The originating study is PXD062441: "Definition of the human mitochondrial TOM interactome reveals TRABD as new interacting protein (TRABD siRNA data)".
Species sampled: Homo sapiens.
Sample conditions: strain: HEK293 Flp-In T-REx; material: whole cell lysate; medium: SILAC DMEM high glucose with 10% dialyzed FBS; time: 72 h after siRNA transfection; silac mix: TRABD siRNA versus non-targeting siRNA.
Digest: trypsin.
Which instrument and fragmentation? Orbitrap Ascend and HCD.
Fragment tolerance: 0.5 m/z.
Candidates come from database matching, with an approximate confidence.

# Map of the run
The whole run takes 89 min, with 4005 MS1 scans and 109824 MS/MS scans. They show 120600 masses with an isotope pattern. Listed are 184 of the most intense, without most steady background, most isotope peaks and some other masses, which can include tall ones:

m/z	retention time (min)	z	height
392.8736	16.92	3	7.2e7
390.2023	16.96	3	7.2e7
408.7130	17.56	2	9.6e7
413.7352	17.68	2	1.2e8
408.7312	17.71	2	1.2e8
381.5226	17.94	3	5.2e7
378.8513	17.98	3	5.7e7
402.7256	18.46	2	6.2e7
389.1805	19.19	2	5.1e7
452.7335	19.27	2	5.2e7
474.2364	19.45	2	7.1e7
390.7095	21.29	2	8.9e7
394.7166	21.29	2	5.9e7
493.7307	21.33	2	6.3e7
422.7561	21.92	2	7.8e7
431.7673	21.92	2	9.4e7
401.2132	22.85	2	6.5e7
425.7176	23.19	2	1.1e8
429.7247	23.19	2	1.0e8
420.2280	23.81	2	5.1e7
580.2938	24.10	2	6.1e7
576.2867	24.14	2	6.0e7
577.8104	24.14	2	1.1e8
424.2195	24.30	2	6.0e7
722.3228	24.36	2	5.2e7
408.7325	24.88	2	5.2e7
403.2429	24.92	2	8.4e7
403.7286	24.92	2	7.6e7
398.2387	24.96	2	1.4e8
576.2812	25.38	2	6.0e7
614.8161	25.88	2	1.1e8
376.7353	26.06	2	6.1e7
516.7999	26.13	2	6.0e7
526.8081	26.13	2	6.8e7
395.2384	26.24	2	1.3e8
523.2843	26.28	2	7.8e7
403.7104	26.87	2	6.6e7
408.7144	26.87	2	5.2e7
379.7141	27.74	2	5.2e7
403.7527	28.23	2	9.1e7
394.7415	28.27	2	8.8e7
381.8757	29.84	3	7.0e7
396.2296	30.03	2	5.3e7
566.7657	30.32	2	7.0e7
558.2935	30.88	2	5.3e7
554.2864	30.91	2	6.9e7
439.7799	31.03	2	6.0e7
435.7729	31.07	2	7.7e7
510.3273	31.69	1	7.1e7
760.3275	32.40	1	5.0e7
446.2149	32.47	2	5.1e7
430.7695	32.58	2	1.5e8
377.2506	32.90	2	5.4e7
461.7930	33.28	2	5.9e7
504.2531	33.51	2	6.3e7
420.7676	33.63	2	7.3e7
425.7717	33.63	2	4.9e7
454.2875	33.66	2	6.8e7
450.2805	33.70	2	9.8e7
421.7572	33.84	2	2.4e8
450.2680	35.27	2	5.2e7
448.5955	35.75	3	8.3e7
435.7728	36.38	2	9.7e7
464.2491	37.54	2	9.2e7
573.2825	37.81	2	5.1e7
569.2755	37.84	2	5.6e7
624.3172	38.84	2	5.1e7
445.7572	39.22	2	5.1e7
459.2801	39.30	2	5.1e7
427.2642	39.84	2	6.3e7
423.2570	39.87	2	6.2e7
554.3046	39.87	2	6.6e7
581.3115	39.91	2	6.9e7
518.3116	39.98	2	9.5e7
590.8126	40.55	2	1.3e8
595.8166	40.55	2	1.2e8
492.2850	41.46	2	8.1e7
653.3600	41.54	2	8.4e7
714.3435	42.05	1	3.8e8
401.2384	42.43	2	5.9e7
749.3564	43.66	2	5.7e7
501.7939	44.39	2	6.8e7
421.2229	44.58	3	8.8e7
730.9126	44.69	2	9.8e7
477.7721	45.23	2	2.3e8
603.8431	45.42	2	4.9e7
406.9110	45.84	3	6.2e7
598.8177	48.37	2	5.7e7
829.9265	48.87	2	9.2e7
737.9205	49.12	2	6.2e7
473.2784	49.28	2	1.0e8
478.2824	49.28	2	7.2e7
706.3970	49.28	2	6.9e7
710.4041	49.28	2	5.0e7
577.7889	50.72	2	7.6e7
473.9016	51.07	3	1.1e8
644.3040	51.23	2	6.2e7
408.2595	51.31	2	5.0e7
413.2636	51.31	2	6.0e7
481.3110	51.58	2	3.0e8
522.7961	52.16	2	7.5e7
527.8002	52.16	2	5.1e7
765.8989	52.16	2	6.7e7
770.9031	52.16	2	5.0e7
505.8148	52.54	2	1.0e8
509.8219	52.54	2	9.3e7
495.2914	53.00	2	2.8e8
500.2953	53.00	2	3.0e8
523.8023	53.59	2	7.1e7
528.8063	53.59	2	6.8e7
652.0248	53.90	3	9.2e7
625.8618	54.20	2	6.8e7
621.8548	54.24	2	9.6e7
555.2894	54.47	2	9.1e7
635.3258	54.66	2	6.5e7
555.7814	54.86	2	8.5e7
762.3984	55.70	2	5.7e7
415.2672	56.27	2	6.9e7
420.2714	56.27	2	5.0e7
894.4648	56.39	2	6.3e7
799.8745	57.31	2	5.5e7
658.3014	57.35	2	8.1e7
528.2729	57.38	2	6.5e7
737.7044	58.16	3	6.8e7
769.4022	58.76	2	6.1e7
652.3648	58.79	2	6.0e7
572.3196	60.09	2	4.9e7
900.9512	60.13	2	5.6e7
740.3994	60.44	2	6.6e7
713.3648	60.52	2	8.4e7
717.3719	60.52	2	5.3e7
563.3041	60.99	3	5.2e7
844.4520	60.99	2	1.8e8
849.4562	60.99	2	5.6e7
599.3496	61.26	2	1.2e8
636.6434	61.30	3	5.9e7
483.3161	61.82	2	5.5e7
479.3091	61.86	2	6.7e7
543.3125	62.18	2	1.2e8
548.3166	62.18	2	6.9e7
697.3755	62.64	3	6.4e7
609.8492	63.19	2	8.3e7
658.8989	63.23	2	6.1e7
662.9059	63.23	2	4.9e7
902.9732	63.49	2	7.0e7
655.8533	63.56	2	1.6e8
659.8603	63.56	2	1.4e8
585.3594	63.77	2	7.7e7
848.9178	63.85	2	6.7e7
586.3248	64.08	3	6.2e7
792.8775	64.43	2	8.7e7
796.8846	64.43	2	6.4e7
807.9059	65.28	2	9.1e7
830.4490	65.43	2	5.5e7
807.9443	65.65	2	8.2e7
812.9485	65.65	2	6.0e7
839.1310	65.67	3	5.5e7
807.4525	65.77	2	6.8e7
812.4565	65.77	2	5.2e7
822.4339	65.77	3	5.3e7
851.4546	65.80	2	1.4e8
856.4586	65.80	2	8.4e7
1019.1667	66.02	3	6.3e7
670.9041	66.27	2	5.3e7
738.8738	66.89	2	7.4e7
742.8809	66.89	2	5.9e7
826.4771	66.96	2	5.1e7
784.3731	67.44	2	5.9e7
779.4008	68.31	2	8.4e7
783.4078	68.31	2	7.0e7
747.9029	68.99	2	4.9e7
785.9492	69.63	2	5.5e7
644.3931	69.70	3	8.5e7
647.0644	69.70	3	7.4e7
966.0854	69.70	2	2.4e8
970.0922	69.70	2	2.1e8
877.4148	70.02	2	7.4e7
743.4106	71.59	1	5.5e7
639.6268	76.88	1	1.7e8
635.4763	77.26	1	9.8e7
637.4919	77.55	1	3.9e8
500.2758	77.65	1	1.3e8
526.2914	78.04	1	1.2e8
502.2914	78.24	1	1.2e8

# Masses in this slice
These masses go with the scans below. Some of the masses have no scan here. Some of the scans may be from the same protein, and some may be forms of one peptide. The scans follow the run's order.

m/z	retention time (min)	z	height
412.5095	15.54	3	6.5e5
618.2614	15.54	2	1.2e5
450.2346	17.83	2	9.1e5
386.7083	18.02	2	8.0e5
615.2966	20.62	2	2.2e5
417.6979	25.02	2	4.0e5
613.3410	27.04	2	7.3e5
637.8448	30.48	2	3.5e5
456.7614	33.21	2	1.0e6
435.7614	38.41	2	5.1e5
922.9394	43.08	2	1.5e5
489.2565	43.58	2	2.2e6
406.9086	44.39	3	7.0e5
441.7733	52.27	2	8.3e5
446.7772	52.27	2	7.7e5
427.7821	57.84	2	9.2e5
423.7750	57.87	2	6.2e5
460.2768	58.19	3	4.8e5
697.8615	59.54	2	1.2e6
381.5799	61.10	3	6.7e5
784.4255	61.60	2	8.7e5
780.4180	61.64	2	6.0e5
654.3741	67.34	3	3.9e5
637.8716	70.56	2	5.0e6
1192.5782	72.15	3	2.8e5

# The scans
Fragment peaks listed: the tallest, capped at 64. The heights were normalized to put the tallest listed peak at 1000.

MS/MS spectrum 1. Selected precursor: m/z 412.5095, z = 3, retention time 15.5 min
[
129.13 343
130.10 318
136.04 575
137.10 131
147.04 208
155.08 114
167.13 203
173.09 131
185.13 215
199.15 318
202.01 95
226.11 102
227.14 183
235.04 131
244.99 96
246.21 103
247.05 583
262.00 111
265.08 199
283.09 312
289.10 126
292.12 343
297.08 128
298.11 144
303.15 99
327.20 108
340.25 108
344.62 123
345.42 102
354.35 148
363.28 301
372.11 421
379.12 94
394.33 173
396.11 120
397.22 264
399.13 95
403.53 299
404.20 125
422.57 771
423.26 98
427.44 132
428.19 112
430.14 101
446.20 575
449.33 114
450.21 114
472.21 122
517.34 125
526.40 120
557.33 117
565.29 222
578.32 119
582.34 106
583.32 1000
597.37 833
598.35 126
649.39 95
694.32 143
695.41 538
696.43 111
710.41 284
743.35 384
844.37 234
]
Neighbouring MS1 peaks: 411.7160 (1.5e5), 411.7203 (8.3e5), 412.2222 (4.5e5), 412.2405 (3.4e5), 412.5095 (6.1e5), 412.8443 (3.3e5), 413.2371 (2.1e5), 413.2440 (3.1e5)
Labelled peaks: y1 +R[Label:13C(6)15N(4)] 185.13 | y2++ +C[Carbamidomethyl] 173.09 | y3 +T 446.20 | y4 +H 583.32 | y4++ 292.12 | y5 +C[Carbamidomethyl] 743.35 | y5++ 372.11 | y6 +T 844.37 | y6++ 422.57 | y7++ +V 472.21 | b4++ 247.05 | b8++ 526.40 | y1-H2O 167.13 | y3-H2O 428.19 | b8-H2O++ 517.34 | y2-H2O or b5++ 327.20 | imm Y 136.04
Interpretation: EYVTC[Carbamidomethyl]HTC[Carbamidomethyl]R[Label:13C(6)15N(4)], probability 99%

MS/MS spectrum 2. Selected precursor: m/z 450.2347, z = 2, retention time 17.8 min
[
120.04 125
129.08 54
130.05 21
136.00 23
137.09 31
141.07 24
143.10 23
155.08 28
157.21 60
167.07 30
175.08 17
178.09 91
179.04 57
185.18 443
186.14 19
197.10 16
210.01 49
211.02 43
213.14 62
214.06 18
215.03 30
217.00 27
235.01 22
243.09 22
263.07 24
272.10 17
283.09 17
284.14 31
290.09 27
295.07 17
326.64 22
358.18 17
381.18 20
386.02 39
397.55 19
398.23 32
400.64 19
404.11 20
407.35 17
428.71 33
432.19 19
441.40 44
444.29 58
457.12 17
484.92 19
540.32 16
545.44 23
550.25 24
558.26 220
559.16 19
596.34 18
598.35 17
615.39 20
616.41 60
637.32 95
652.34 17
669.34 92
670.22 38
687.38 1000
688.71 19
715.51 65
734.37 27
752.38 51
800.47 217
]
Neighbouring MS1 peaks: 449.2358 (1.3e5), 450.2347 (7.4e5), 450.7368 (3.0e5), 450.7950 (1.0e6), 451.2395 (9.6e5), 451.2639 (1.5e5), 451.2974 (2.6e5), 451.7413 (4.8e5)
Labelled peaks: y2 +VR[Label:13C(6)15N(4)] 284.14 | y3 +N 398.23 | y4 +C[Carbamidomethyl] 558.26 | y5 +E 687.38 | y6 +I 800.47 | b2 +VI 213.14 | b5 +EC[Carbamidomethyl]N 616.41 | b6 +V 715.51 | y1-H2O 167.07 | y5-H2O 669.34 | y1 or a2 185.18 | y4 iso1 559.16 | y5-H2O iso1 670.22
Interpretation: VIEC[Carbamidomethyl]NVR[Label:13C(6)15N(4)], probability 99%

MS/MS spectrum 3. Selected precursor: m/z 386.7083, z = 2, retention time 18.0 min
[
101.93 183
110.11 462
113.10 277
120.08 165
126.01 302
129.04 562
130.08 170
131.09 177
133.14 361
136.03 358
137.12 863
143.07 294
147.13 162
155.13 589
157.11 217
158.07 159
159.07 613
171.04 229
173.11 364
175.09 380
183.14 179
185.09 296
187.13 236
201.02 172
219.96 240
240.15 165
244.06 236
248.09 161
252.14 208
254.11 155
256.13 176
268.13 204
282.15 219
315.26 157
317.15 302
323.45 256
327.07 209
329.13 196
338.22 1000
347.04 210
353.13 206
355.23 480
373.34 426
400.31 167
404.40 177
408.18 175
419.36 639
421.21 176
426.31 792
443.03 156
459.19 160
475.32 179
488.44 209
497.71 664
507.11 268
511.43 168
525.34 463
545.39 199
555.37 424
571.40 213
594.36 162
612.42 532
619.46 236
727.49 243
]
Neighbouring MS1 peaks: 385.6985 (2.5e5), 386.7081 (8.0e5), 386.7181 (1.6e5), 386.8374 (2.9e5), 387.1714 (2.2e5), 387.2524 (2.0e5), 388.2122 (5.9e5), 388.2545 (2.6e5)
Labelled peaks: y1 +K[Label:13C(6)15N(2)] 155.13 | y2 +I 268.13 | y3 +S 355.23 | y4 +A 426.31 | y5 +V 525.34 | y6 +S 612.42 | b2 +C[Carbamidomethyl]S 248.09 | b3 +V 347.04 | y1-H2O 137.12 | y6-H2O 594.36 | b3-H2O 329.13 | a1 133.14
Interpretation: C[Carbamidomethyl]SVASIK[Label:13C(6)15N(2)], probability 99%

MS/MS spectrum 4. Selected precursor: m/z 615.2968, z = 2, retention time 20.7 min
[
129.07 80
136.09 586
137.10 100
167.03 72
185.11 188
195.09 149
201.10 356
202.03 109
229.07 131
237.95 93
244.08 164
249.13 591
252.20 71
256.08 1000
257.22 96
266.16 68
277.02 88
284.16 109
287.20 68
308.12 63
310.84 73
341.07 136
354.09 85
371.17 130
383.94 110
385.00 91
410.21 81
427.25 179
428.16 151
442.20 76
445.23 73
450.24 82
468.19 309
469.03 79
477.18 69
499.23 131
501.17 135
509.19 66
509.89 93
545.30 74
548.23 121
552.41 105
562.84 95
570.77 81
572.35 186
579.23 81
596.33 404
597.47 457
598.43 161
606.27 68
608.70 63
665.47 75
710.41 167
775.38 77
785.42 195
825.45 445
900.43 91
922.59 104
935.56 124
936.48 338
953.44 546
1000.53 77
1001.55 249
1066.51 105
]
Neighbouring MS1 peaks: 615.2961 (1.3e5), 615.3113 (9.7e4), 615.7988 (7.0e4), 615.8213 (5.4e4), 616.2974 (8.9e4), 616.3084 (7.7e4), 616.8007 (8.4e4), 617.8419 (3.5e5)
Labelled peaks: y2 +EK[Label:13C(6)15N(2)] 284.16 | y3 +G 341.07 | y5 +AS 499.23 | y6 +P 596.33 | y7 +N 710.41 | y8 +D 825.45 | y9 +Q 953.44 | y9++ 477.18 | y10 +L 1066.51 | b2 +YL 277.02 | y2-H2O 266.16 | y4-H2O 410.21 | y6-NH3 579.23 | b7-NH3 785.42 | a2 249.13
Interpretation: YLQDNPASGEK[Label:13C(6)15N(2)], probability 99%

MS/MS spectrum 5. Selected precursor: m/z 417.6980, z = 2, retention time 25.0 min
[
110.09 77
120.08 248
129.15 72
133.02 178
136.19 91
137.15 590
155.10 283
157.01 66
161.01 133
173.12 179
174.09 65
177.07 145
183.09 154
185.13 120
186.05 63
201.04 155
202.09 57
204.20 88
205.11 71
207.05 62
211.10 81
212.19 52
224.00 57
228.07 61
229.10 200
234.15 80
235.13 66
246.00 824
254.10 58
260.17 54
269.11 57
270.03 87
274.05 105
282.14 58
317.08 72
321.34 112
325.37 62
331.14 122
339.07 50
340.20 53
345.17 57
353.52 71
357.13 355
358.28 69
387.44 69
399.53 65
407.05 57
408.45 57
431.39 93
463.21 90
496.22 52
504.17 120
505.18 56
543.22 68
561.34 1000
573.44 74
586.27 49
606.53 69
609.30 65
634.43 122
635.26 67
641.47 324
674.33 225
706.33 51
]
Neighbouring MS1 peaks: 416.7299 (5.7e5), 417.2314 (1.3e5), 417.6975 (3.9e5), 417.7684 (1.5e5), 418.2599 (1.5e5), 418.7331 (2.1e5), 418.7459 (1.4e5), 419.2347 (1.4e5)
Labelled peaks: y1 +K[Label:13C(6)15N(2)] 155.10 | y2 +D 270.03 | y3 +S 357.13 | y4 +F 504.17 | y5 +G 561.34 | y6 +L 674.33 | b2 +C[Carbamidomethyl]L 274.05 | b3 +G 331.14 | y1-H2O 137.15 | y3-NH3 340.20 | y5-H2O 543.22 | a1 133.02 | a2 246.00 | imm F 120.08 | y3 iso1 358.28
Interpretation: C[Carbamidomethyl]LGFSDK[Label:13C(6)15N(2)], probability 99%

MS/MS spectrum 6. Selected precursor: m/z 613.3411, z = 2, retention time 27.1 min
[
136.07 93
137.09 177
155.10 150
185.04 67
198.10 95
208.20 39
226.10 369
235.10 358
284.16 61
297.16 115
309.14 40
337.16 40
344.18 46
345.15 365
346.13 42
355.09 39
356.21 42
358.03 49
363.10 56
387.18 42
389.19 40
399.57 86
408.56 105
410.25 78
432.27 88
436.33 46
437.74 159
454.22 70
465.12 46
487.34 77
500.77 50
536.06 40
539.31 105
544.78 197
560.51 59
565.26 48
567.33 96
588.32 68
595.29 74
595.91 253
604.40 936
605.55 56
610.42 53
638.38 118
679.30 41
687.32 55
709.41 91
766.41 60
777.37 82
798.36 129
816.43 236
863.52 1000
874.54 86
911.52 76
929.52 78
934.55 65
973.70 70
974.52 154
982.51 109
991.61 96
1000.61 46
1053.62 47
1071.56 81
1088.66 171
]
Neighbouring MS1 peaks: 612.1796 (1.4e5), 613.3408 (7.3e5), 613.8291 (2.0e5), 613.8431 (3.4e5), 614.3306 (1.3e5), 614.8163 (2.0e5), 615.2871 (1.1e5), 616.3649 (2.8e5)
Labelled peaks: y1 +K[Label:13C(6)15N(2)] 155.10 | y2 +A 226.10 | y3 +A 297.16 | y4 +L 410.25 | y5 +E 539.31 | y6 +V 638.38 | y7 +A 709.41 | y8 +G 766.41 | y9 +P 863.52 | y10 +Q 991.61 | y11 +P 1088.66 | y11++ 544.78 | b2 +HP 235.10 | b3 +Q 363.10 | b6 +PGA 588.32 | b7 +V 687.32 | b8 +E 816.43 | b9 +L 929.52 | b10 +A 1000.61 | b11 +A 1071.56 | y1-H2O 137.09 | y2-H2O 208.20 | y10-NH3 974.52 | b3-H2O 345.15 | b8-H2O 798.36 | b9-H2O 911.52 | b10-H2O 982.51 | b11-H2O 1053.62 | y9++ or a4 432.27 | precursor-H2O++ 604.40
Interpretation: HPQPGAVELAAK[Label:13C(6)15N(2)], probability 99%

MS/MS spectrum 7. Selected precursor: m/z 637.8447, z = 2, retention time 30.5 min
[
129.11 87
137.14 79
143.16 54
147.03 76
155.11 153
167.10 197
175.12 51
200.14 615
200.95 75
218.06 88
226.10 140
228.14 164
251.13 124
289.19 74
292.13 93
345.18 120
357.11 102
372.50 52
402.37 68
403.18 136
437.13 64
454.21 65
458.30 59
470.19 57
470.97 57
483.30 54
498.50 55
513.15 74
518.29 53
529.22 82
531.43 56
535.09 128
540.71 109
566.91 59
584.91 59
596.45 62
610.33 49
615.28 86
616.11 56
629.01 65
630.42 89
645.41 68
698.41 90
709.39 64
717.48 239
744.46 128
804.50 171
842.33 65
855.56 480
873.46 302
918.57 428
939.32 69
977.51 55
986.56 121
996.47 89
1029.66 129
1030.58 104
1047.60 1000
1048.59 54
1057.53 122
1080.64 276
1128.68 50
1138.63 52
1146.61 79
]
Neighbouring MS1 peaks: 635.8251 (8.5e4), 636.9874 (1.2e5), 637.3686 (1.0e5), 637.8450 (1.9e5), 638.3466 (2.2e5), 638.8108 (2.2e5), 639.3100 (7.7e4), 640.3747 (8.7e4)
Labelled peaks: y1 +K 147.03 | y2 +A 218.06 | y3 +A 289.19 | y5 +EL 531.43 | y6 +V 630.42 | y9 +PGA 855.56 | y11 +PQ 1080.64 | b2 +[Carbamidomethyl]-HP 292.13 | b6 645.41 | b7 +V 744.46 | b8 +E 873.46 | b9 +L 986.56 | b10 +A 1057.53 | b11 +A 1128.68 | y1-H2O 129.11 | y2-H2O 200.14 | b3-NH3 403.18 | a1 167.10 | precursor-H2O++ 629.01
Interpretation: [Carbamidomethyl]-HPQPGAVELAAK, probability 55%; else H[Carbamidomethyl]PQPGAVELAAK, probability 30%
The site of the modification is ambiguous.

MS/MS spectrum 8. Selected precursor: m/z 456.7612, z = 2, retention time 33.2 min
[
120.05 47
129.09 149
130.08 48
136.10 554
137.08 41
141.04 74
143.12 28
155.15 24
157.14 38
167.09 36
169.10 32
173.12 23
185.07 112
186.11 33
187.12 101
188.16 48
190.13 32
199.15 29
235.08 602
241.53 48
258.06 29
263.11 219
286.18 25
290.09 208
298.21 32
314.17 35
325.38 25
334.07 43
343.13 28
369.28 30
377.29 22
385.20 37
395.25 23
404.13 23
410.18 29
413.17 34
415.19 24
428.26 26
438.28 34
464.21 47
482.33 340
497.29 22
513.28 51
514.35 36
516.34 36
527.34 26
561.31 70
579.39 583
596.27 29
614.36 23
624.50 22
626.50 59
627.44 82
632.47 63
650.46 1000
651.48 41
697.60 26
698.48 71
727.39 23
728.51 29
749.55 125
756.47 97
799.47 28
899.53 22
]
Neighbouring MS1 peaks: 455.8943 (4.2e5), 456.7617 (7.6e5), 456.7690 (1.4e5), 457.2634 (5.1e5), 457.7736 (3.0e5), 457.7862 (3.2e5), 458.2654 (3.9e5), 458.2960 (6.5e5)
Labelled peaks: y1 +R[Label:13C(6)15N(4)] 185.07 | y2 +L 298.21 | y3 +S 385.20 | y4 +P 482.33 | y5 +P 579.39 | y5++ 290.09 | y6 +A 650.46 | y7 +V 749.55 | b2 +YV 263.11 | b3 +A 334.07 | b7 728.51 | y4-H2O 464.21 | y5-H2O 561.31 | y6-H2O 632.47 | b4-H2O 413.17 | a2 235.08 | y6 iso1 651.48
Interpretation: YVAPPSLR[Label:13C(6)15N(4)], probability 99%

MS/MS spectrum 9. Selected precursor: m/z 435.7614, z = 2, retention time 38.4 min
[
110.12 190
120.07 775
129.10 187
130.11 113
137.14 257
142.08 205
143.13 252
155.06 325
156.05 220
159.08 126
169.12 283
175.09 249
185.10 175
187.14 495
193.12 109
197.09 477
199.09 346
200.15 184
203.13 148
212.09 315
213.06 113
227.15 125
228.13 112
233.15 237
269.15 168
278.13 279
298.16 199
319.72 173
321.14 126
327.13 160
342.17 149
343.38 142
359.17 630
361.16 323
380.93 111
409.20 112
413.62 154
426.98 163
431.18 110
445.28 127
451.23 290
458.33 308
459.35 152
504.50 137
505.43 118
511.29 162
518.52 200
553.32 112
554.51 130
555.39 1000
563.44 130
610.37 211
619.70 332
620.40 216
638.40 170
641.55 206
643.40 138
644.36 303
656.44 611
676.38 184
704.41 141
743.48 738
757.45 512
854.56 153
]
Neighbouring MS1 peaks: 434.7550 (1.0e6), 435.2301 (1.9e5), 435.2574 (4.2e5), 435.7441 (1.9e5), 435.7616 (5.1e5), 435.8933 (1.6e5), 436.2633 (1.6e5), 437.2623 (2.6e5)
Labelled peaks: y1 +K[Label:13C(6)15N(2)] 155.06 | y2 +G 212.09 | y3 +F 359.17 | y4 +V 458.33 | y5 +P 555.39 | y6 +T 656.44 | y7 +T 757.45 | y1-H2O 137.14 | y3-NH3 342.17 | y6-H2O 638.40 | b2-H2O 197.09 | b3-H2O 298.16 | a2 187.14 | precursor-H2O++ 426.98 | imm F 120.07
Interpretation: LTTPVFGK[Label:13C(6)15N(2)], probability 99%

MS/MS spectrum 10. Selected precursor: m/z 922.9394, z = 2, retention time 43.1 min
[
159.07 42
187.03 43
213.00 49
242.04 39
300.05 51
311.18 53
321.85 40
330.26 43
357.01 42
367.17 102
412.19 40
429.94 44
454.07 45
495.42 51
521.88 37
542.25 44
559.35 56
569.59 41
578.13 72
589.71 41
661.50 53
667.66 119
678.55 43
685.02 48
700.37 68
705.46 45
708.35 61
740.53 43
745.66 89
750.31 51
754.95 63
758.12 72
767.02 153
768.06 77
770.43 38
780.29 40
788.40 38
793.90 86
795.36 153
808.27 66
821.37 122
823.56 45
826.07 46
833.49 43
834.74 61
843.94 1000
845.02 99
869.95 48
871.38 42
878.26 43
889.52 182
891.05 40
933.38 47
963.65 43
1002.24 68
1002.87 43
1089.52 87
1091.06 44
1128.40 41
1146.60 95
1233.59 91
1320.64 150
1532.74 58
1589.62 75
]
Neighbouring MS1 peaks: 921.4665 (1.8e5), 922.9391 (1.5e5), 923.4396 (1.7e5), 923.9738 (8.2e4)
Labelled peaks: y3 +GVK[Label:13C(6)15N(2)] 311.18 | y4 +T 412.19 | y5 +F 559.35 | y9 889.52 | y11 +SL 1089.52 | y12 +G 1146.60 | y13 +S 1233.59 | y14 +S 1320.64 | y16 +PD 1532.74 | y16++ 767.02 | y17++ +G 795.36 | y18++ +P 843.94 | b2 +GT 159.07 | y5-NH3 542.25 | y9-H2O 871.38
Interpretation: GTPGPDSSGSLGSGEFTGVK[Label:13C(6)15N(2)], probability 99%

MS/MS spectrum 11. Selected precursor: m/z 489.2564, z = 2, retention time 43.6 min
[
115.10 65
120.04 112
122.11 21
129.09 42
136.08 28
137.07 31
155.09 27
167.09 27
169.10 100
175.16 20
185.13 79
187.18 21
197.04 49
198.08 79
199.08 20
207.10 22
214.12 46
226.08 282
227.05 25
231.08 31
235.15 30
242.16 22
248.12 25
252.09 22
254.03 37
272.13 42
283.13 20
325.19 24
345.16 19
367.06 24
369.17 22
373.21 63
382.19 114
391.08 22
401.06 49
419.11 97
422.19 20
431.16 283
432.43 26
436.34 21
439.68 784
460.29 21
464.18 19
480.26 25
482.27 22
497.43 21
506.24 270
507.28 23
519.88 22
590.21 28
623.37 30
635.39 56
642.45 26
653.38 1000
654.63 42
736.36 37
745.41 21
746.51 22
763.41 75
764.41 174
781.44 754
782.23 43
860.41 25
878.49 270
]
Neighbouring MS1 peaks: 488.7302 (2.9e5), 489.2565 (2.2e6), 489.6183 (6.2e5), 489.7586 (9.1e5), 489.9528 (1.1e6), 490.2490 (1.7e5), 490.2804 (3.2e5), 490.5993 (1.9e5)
Labelled peaks: y1 +R[Label:13C(6)15N(4)] 185.13 | y2 +S 272.13 | y3 +F 419.11 | y4 +S 506.24 | y5 +F 653.38 | y6 +Q 781.44 | y7 +P 878.49 | y7++ 439.68 | b2 +VP 197.04 | b3 +Q 325.19 | y1-H2O 167.09 | y5-H2O 635.39 | y6-H2O 763.41 | y6-NH3 764.41 | y6-H2O++ 382.19 | y7-H2O 860.41 | a2 169.10 | y7-H2O++ or y7-NH3++ 431.16 | imm F 120.04 | y4 iso1 507.28
Interpretation: VPQFSFSR[Label:13C(6)15N(4)], probability 99%

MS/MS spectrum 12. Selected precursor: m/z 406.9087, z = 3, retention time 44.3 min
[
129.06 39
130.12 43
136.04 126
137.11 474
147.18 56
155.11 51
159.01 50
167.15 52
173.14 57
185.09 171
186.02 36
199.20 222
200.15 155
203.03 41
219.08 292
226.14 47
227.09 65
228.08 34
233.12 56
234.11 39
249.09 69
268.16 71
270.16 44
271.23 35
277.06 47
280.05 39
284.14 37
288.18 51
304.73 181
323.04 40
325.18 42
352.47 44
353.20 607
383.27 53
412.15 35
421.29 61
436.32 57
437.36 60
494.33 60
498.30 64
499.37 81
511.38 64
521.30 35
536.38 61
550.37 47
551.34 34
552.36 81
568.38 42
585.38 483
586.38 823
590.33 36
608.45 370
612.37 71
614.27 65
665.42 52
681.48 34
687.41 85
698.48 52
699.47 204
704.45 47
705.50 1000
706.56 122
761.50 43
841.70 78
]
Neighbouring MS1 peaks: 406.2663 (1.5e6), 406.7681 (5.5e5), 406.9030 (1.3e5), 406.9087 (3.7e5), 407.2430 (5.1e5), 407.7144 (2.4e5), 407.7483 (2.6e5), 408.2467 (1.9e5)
Labelled peaks: y1 +R[Label:13C(6)15N(4)] 185.09 | y3 +VV 383.27 | y4 +Q 511.38 | y5 +P 608.45 | y5++ 304.73 | y6 +P 705.50 | y6++ 353.20 | y7 +K[Label:13C(6)15N(2)] 841.70 | y7++ 421.29 | y9++ +VM 536.38 | y1-H2O 167.15 | y4-NH3 494.33 | a2 219.08 | y6 iso1 706.56
Interpretation: FVMK[Label:13C(6)15N(2)]PPQVVR[Label:13C(6)15N(4)], probability 99%

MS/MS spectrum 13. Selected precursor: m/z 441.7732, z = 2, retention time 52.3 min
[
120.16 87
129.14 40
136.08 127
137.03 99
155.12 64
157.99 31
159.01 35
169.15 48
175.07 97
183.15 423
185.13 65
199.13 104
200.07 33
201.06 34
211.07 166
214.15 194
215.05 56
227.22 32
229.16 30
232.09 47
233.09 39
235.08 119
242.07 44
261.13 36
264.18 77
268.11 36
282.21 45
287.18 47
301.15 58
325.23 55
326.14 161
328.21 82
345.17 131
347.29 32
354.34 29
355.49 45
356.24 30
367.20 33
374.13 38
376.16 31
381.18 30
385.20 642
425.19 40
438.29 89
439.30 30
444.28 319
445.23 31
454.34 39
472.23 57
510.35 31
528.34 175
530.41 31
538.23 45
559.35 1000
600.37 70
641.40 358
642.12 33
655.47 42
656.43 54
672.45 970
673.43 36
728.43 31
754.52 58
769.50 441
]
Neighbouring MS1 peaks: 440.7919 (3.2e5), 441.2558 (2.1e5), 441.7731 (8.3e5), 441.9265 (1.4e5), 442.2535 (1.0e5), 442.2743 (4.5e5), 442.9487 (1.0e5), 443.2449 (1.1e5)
Labelled peaks: y1 +R 175.07 | y2 +G 232.09 | y3 +L 345.17 | y4 +V 444.28 | y5 +D 559.35 | y6 +L 672.45 | y7 +P 769.50 | y7++ 385.20 | b2 +LP 211.07 | b5 +LDV 538.23 | y2-H2O 214.15 | y3-NH3 328.21 | a2 183.15 | a5 510.35 | y4 iso1 445.23 | y6 iso1 673.43
Interpretation: LPLDVLGR, probability 99%

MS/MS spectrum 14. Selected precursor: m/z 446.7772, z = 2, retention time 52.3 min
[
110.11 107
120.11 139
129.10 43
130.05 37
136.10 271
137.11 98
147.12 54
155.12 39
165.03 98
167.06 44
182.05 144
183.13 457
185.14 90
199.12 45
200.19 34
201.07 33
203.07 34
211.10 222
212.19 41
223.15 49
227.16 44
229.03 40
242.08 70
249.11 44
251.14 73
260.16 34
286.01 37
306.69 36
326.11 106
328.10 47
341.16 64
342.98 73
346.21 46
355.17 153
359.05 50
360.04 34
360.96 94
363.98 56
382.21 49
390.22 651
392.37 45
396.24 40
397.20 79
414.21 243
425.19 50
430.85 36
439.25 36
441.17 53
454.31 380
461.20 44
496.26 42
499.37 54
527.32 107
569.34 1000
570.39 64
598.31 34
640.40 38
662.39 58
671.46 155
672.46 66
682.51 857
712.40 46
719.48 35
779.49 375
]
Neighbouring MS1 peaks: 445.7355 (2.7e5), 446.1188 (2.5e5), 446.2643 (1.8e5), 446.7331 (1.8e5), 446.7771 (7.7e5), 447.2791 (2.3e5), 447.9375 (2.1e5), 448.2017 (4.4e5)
Relative to scan 13, the neutral mass is about 10.01 Da heavier. Shared peaks include that scan's b2. Shifted by that mass: that scan's y1 to 185.14, y2 to 242.08, y3 to 355.17, y4 to 454.31, y5 to 569.34.
Labelled peaks: y1 +R[Label:13C(6)15N(4)] 185.14 | y2 +G 242.08 | y3 +L 355.17 | y4 +V 454.31 | y5 +D 569.34 | y6 +L 682.51 | y7 +P 779.49 | y7++ 390.22 | b2 +LP 211.10 | b4 +LD 439.25 | a2 183.13 | y5 iso1 570.39
Interpretation: LPLDVLGR[Label:13C(6)15N(4)], probability 99%

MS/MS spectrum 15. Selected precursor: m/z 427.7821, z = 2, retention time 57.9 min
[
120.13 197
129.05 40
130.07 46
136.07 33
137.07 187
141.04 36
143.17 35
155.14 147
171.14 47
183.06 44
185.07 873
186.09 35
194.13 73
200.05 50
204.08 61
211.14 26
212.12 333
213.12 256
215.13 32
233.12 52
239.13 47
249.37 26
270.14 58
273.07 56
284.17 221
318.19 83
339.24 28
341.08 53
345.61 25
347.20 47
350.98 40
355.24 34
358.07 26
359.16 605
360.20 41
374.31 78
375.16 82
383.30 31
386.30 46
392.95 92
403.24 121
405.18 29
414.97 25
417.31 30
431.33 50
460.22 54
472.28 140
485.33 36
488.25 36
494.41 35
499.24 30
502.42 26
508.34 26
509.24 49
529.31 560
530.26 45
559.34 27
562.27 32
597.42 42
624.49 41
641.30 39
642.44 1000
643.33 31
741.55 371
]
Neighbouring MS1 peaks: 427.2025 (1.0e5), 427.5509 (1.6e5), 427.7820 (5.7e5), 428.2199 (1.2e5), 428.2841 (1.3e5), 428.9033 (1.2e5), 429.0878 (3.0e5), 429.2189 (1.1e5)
Labelled peaks: y1 +K[Label:13C(6)15N(2)] 155.14 | y2 +G 212.12 | y3 +F 359.16 | y4 +L 472.28 | y5 +G 529.31 | y6 +I 642.44 | y7 +V 741.55 | b2 +IV 213.12 | b4 +IG 383.30 | y1-H2O 137.07 | y2-H2O 194.13 | a2 185.07 | imm F 120.13 | y3 iso1 360.20 | y5 iso1 530.26
Interpretation: IVIGLFGK[Label:13C(6)15N(2)], probability 99%

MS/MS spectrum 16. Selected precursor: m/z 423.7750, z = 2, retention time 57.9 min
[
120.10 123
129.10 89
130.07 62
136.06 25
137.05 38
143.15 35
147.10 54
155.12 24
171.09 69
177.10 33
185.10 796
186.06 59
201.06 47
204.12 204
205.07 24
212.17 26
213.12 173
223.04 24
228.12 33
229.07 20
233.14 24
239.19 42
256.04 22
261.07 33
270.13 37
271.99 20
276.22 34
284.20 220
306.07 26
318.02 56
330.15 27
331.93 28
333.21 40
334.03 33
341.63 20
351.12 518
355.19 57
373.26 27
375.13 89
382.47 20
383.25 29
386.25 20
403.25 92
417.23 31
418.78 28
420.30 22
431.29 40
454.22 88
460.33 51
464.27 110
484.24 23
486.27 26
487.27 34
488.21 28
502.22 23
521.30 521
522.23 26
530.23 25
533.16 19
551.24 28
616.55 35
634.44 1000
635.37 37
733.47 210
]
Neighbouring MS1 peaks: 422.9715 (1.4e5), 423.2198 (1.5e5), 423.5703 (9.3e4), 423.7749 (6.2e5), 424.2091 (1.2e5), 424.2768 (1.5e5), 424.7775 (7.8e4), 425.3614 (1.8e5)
Compared with scan 15, this peptide measures about 8.01 Da lighter. Recurring here: scan 15's b2 and b4. Shifted by that mass: that scan's y1 to 147.10, y2 to 204.12, y3 to 351.12, y4 to 464.27, y5 to 521.30.
Labelled peaks: y1 +K 147.10 | y2 +G 204.12 | y3 +F 351.12 | y4 +L 464.27 | y5 +G 521.30 | y6 +I 634.44 | y7 +V 733.47 | b2 +IV 213.12 | b4 +IG 383.25 | y1-H2O 129.10 | y3-H2O 333.21 | a2 185.10 | imm F 120.10 | y5 iso1 522.23 | y6 iso1 635.37
Interpretation: IVIGLFGK, probability 99%

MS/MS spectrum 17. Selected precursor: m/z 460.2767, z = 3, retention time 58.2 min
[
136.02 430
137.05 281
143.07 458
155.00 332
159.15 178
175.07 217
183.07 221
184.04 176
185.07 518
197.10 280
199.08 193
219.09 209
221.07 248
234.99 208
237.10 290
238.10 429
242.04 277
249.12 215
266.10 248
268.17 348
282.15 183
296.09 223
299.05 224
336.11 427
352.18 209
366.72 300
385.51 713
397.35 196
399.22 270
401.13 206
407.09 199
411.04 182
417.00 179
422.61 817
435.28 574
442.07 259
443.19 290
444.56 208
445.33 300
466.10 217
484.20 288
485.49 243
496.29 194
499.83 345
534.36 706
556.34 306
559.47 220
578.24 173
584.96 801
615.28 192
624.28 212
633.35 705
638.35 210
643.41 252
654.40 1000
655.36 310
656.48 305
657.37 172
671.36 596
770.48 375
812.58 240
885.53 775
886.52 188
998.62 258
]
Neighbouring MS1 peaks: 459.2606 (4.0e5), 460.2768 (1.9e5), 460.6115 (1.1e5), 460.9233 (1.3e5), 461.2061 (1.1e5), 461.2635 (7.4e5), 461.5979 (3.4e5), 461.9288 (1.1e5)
Labelled peaks: y1 +R[Label:13C(6)15N(4)] 185.07 | y3 +HL 435.28 | y4 +V 534.36 | y5 +H 671.36 | y6 +V 770.48 | y6++ 385.51 | y7 +D 885.53 | y7++ 443.19 | y8 +I 998.62 | y8++ 499.83 | y9++ +L 556.34 | y10++ +G 584.96 | y11++ +P 633.35 | y11+++ 422.61 | b3 +LPG 268.17 | b11+++ 399.22 | y5-NH3 654.40 | a2 183.07 | y7+++ or b6-H2O++ 296.09 | y5-NH3 iso1 655.36 | y7 iso1 886.52
Interpretation: LPGLIDVHVHLR[Label:13C(6)15N(4)], probability 99%

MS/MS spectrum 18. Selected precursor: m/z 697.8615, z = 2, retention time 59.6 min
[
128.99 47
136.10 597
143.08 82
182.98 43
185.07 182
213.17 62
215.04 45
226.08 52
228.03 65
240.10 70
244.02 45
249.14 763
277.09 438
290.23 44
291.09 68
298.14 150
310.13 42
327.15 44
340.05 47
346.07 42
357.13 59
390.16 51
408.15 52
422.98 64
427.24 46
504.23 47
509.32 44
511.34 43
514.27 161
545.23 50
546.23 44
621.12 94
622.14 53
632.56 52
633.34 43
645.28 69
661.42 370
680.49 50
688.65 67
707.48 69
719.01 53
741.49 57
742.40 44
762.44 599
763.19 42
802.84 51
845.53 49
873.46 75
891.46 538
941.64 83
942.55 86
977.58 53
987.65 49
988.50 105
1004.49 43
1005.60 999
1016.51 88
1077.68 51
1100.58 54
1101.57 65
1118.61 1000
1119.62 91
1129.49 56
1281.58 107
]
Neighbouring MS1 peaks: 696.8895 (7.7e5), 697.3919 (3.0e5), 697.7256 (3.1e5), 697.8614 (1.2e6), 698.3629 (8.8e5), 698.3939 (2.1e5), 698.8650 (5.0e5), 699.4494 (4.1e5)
Labelled peaks: y1 +R[Label:13C(6)15N(4)] 185.07 | y2 +L 298.14 | y3 +E 427.24 | y4 +S 514.27 | y5 +F 661.42 | y6 +T 762.44 | y7 +E 891.46 | y8 +N 1005.60 | y9 +L 1118.61 | y10 +Y 1281.58 | b2 +LY 277.09 | b3 +L 390.16 | b4 +N 504.23 | y7-H2O 873.46 | y8-NH3 988.50 | y9-H2O 1100.58 | y9-NH3 1101.57 | a2 249.14 | imm Y 136.10 | y9 iso1 1119.62
Interpretation: LYLNETFSELR[Label:13C(6)15N(4)], probability 99%

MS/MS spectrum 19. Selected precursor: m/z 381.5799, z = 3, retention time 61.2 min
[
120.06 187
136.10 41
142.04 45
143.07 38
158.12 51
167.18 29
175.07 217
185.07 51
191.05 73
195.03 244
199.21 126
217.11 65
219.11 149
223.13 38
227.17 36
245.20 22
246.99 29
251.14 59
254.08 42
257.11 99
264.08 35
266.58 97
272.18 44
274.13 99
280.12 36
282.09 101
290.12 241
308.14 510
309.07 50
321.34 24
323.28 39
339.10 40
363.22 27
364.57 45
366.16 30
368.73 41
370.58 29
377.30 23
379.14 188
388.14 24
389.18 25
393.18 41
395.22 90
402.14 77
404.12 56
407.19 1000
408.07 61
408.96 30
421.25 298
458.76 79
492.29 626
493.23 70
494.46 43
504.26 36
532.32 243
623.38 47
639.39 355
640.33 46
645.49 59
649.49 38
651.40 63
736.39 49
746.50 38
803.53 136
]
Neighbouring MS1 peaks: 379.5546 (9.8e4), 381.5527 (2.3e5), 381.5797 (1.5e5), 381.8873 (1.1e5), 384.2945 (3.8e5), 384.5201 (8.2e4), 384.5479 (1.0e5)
Labelled peaks: y1 +R[Label:13C(6)15N(4)] 185.07 | y2 +P 282.09 | y3 +L 395.22 | y4 +H 532.32 | y4++ 266.58 | y5 +L 645.49 | y6 +T 746.50 | y7 +G 803.53 | y8++ +L 458.76 | b2 +LL 227.17 | b4-H2O 379.14 | a2 or b4++ 199.21
Interpretation: LLLGTLHLPR[Label:13C(6)15N(4)], probability 99%

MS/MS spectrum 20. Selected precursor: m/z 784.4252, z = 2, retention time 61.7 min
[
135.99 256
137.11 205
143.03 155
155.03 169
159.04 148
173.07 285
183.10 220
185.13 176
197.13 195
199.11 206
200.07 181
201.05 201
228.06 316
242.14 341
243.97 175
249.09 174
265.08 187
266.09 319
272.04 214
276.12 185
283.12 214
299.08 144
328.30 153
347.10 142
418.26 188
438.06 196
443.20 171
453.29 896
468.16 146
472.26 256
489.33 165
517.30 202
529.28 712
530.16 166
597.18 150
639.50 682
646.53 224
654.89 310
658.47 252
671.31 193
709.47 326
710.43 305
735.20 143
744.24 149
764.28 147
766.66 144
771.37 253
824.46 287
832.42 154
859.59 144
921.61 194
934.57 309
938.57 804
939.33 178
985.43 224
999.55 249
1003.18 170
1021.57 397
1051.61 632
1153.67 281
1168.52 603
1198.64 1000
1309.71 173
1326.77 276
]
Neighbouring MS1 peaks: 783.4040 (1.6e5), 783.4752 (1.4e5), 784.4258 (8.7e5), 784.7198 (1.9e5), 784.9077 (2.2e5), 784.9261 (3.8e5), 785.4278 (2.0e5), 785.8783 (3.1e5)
Labelled peaks: y1 +K[Label:13C(6)15N(2)] 155.03 | y2 +Q 283.12 | y4 +GI 453.29 | y5 +W 639.50 | y6 +A 710.43 | y7 +N 824.46 | y8 +N 938.57 | y9 +L 1051.61 | y10 +F 1198.64 | y11 +Q 1326.77 | b2 +AA 143.03 | b3 +V 242.14 | b5 +QF 517.30 | y11-NH3 1309.71 | a5 489.33 | imm W 159.04
Interpretation: AAVQFLNNAWGIQK[Label:13C(6)15N(2)], probability 99%

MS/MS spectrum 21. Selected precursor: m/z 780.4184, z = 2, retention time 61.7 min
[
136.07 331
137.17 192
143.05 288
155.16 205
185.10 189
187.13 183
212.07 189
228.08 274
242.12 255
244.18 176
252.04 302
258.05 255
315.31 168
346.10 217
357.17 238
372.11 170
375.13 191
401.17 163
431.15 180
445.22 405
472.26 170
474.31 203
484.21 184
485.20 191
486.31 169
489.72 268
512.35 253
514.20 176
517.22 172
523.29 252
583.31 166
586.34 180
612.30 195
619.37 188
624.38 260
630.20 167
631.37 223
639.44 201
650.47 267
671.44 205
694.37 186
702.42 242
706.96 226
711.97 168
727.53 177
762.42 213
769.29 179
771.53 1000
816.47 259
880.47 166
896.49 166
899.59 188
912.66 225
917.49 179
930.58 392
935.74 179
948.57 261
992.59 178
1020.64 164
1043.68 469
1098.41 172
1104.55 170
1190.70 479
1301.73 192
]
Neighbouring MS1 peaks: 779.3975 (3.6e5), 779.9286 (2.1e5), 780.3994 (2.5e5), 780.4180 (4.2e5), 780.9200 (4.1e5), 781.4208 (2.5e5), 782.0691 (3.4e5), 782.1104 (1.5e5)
Relative to scan 20, this peptide measures about 8.01 Da lighter. Shared peaks include scan 20's b2, b3 and b5. Moved by the same mass: scan 20's y4 to 445.22, y5 to 631.37, y6 to 702.42, y7 to 816.47, y8 to 930.58.
Labelled peaks: y4 445.22 | y5 +W 631.37 | y6 +A 702.42 | y7 +N 816.47 | y8 +N 930.58 | y9 +L 1043.68 | y10 +F 1190.70 | b2 +AA 143.05 | b3 +V 242.12 | b5 +QF 517.22 | b6 +L 630.20 | y11-NH3 1301.73 | b6-H2O 612.30 | precursor-H2O++ 771.53
Interpretation: AAVQFLNNAWGIQK, probability 99%

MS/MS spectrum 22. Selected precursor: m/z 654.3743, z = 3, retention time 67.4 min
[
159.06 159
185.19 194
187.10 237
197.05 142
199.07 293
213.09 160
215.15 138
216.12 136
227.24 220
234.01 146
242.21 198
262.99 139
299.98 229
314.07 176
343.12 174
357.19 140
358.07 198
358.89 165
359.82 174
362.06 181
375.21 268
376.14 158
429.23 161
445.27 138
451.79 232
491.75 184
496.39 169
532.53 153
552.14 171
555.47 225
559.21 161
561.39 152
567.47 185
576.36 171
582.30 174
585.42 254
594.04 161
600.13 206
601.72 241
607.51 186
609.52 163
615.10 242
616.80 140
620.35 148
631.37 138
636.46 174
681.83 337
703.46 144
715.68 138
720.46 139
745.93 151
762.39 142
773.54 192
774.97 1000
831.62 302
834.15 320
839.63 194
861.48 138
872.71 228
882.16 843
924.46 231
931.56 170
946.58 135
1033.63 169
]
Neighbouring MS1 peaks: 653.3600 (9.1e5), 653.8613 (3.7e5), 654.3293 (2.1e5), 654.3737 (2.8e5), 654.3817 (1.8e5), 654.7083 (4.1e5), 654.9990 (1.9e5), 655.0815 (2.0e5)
Labelled peaks: y1 +R[Label:13C(6)15N(4)] 185.19 | y2 +E 314.07 | y7 839.63 | y9 +PP 1033.63 | y11++ +YR[Label:13C(6)15N(4)] 681.83 | y12++ +W 774.97 | y13++ +L 831.62 | y14++ +T 882.16 | y15++ +V 931.56 | b2 +VV 199.07 | b6 762.39 | imm W 159.06
Interpretation: VVTLWYR[Label:13C(6)15N(4)]PPELLLGER[Label:13C(6)15N(4)], probability 99%

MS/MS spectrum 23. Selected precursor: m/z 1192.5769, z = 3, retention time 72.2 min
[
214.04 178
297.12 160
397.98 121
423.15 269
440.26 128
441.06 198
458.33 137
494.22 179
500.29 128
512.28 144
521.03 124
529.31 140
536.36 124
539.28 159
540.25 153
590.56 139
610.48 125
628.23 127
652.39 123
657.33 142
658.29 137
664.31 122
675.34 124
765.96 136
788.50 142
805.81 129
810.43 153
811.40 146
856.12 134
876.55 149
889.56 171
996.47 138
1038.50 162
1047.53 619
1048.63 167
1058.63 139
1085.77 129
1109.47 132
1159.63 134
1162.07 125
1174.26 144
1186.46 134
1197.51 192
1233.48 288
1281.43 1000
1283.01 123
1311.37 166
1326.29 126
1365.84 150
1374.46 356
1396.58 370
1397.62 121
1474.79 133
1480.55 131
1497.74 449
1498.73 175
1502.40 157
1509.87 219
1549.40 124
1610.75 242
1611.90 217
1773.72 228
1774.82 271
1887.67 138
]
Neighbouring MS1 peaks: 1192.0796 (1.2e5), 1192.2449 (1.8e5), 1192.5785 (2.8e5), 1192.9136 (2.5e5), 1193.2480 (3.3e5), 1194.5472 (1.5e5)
Labelled peaks: y3 +TFR 423.15 | y4 +L 536.36 | y6 +HD 788.50 | y7 +T 889.56 | y9 +GT 1047.53 | y10 +W 1233.48 | y11 +Y 1396.58 | y12 +T 1497.74 | y13 +L 1610.75 | y13++ 805.81 | y14 +Y 1773.72 | y19++ 1197.51 | y21++ +PA 1281.43 | y22++ +W 1374.46 | y25++ +AAE 1509.87 | b4 458.33 | b6 +VA 628.23 | y12-NH3 1480.55 | b4-H2O 440.26 | b4-NH3 441.06 | b5-H2O 539.28 | b8-H2O 810.43 | b9-H2O 996.47 | a2 214.04 | a5 529.31 | precursor-H2O+++ 1186.46 | y9 iso1 1048.63 | y11 iso1 1397.62 | y12 iso1 1498.73 | y13 iso1 1611.90 | y14 iso1 1774.82
Interpretation: QIDTVAAEWPAQTNYLYLTYWGTTHDLTFR with an M+1 precursor, probability 50%; else QIDTVAAEWPAQTN[Deamidated]YLYLTYWGTTHDLTFR, probability 30%; else QIDTVAAEWPAQ[Deamidated]TNYLYLTYWGTTHDLTFR, probability 10%

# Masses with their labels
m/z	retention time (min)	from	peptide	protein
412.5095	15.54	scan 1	EYVTC[Carbamidomethyl]HTC[Carbamidomethyl]R[Label:13C(6)15N(4)]	EIF2S2
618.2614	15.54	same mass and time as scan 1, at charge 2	EYVTC[Carbamidomethyl]HTC[Carbamidomethyl]R[Label:13C(6)15N(4)]	EIF2S2
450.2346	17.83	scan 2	VIEC[Carbamidomethyl]NVR[Label:13C(6)15N(4)]	CAD
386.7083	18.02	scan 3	C[Carbamidomethyl]SVASIK[Label:13C(6)15N(2)]	EIF2S2
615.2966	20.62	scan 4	YLQDNPASGEK[Label:13C(6)15N(2)]	CYP51A1
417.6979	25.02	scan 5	C[Carbamidomethyl]LGFSDK[Label:13C(6)15N(2)]	CAD
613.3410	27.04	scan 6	HPQPGAVELAAK[Label:13C(6)15N(2)]	CAD
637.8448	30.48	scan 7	[Carbamidomethyl]-HPQPGAVELAAK (site uncertain)	CAD
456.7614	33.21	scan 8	YVAPPSLR[Label:13C(6)15N(4)]	CAD
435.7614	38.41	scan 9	LTTPVFGK[Label:13C(6)15N(2)]	CYP51A1
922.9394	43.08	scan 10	GTPGPDSSGSLGSGEFTGVK[Label:13C(6)15N(2)]	EPS15L1
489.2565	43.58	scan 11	VPQFSFSR[Label:13C(6)15N(4)]	CAD
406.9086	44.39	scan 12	FVMK[Label:13C(6)15N(2)]PPQVVR[Label:13C(6)15N(4)]	EIF2S2
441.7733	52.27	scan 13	LPLDVLGR	EPS15L1
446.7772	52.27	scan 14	LPLDVLGR[Label:13C(6)15N(4)]	EPS15L1
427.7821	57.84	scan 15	IVIGLFGK[Label:13C(6)15N(2)]	PPIC
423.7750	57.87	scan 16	IVIGLFGK	PPIC
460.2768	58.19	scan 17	LPGLIDVHVHLR[Label:13C(6)15N(4)]	CAD
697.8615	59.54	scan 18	LYLNETFSELR[Label:13C(6)15N(4)]	CAD
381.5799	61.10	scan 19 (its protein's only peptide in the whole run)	LLLGTLHLPR[Label:13C(6)15N(4)]	NELFA (rests on one peptide)
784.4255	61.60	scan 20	AAVQFLNNAWGIQK[Label:13C(6)15N(2)]	NOL7
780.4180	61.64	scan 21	AAVQFLNNAWGIQK	NOL7
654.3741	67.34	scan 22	VVTLWYR[Label:13C(6)15N(4)]PPELLLGER[Label:13C(6)15N(4)]	CDK9
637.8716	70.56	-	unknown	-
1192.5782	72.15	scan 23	QIDTVAAEWPAQTNYLYLTYWGTTHDLTFR with an M+1 precursor (modification uncertain)	CAD

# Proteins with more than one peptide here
- Scans 1, 3 and 12: 3 peptides of Eukaryotic translation initiation factor 2 subunit 2 (EIF2S2, P20042). These scans cover residues 202-211, 277-285 and 309-315 of its 333 residues.
- Scans 2, 5, 6, 7, 8, 11, 17, 18 and 23: 8 peptides of Multifunctional protein CAD (CAD, P27708). These scans cover residues 868-874, 902-931, 1212-1218, 1263-1270, 1464-1475, 1557-1567, 2025-2036 and 2103-2110 of its 2225 residues.
- Scans 4 and 9: 2 peptides of Lanosterol 14-alpha demethylase (CYP51A1, Q16850). These scans cover residues 140-147 and 432-442 of its 509 residues.
- Scans 10, 13 and 14: 2 peptides of Epidermal growth factor receptor substrate 15-like 1 (EPS15L1, Q9UBC2). These scans cover residues 159-166 and 365-384 of its 864 residues.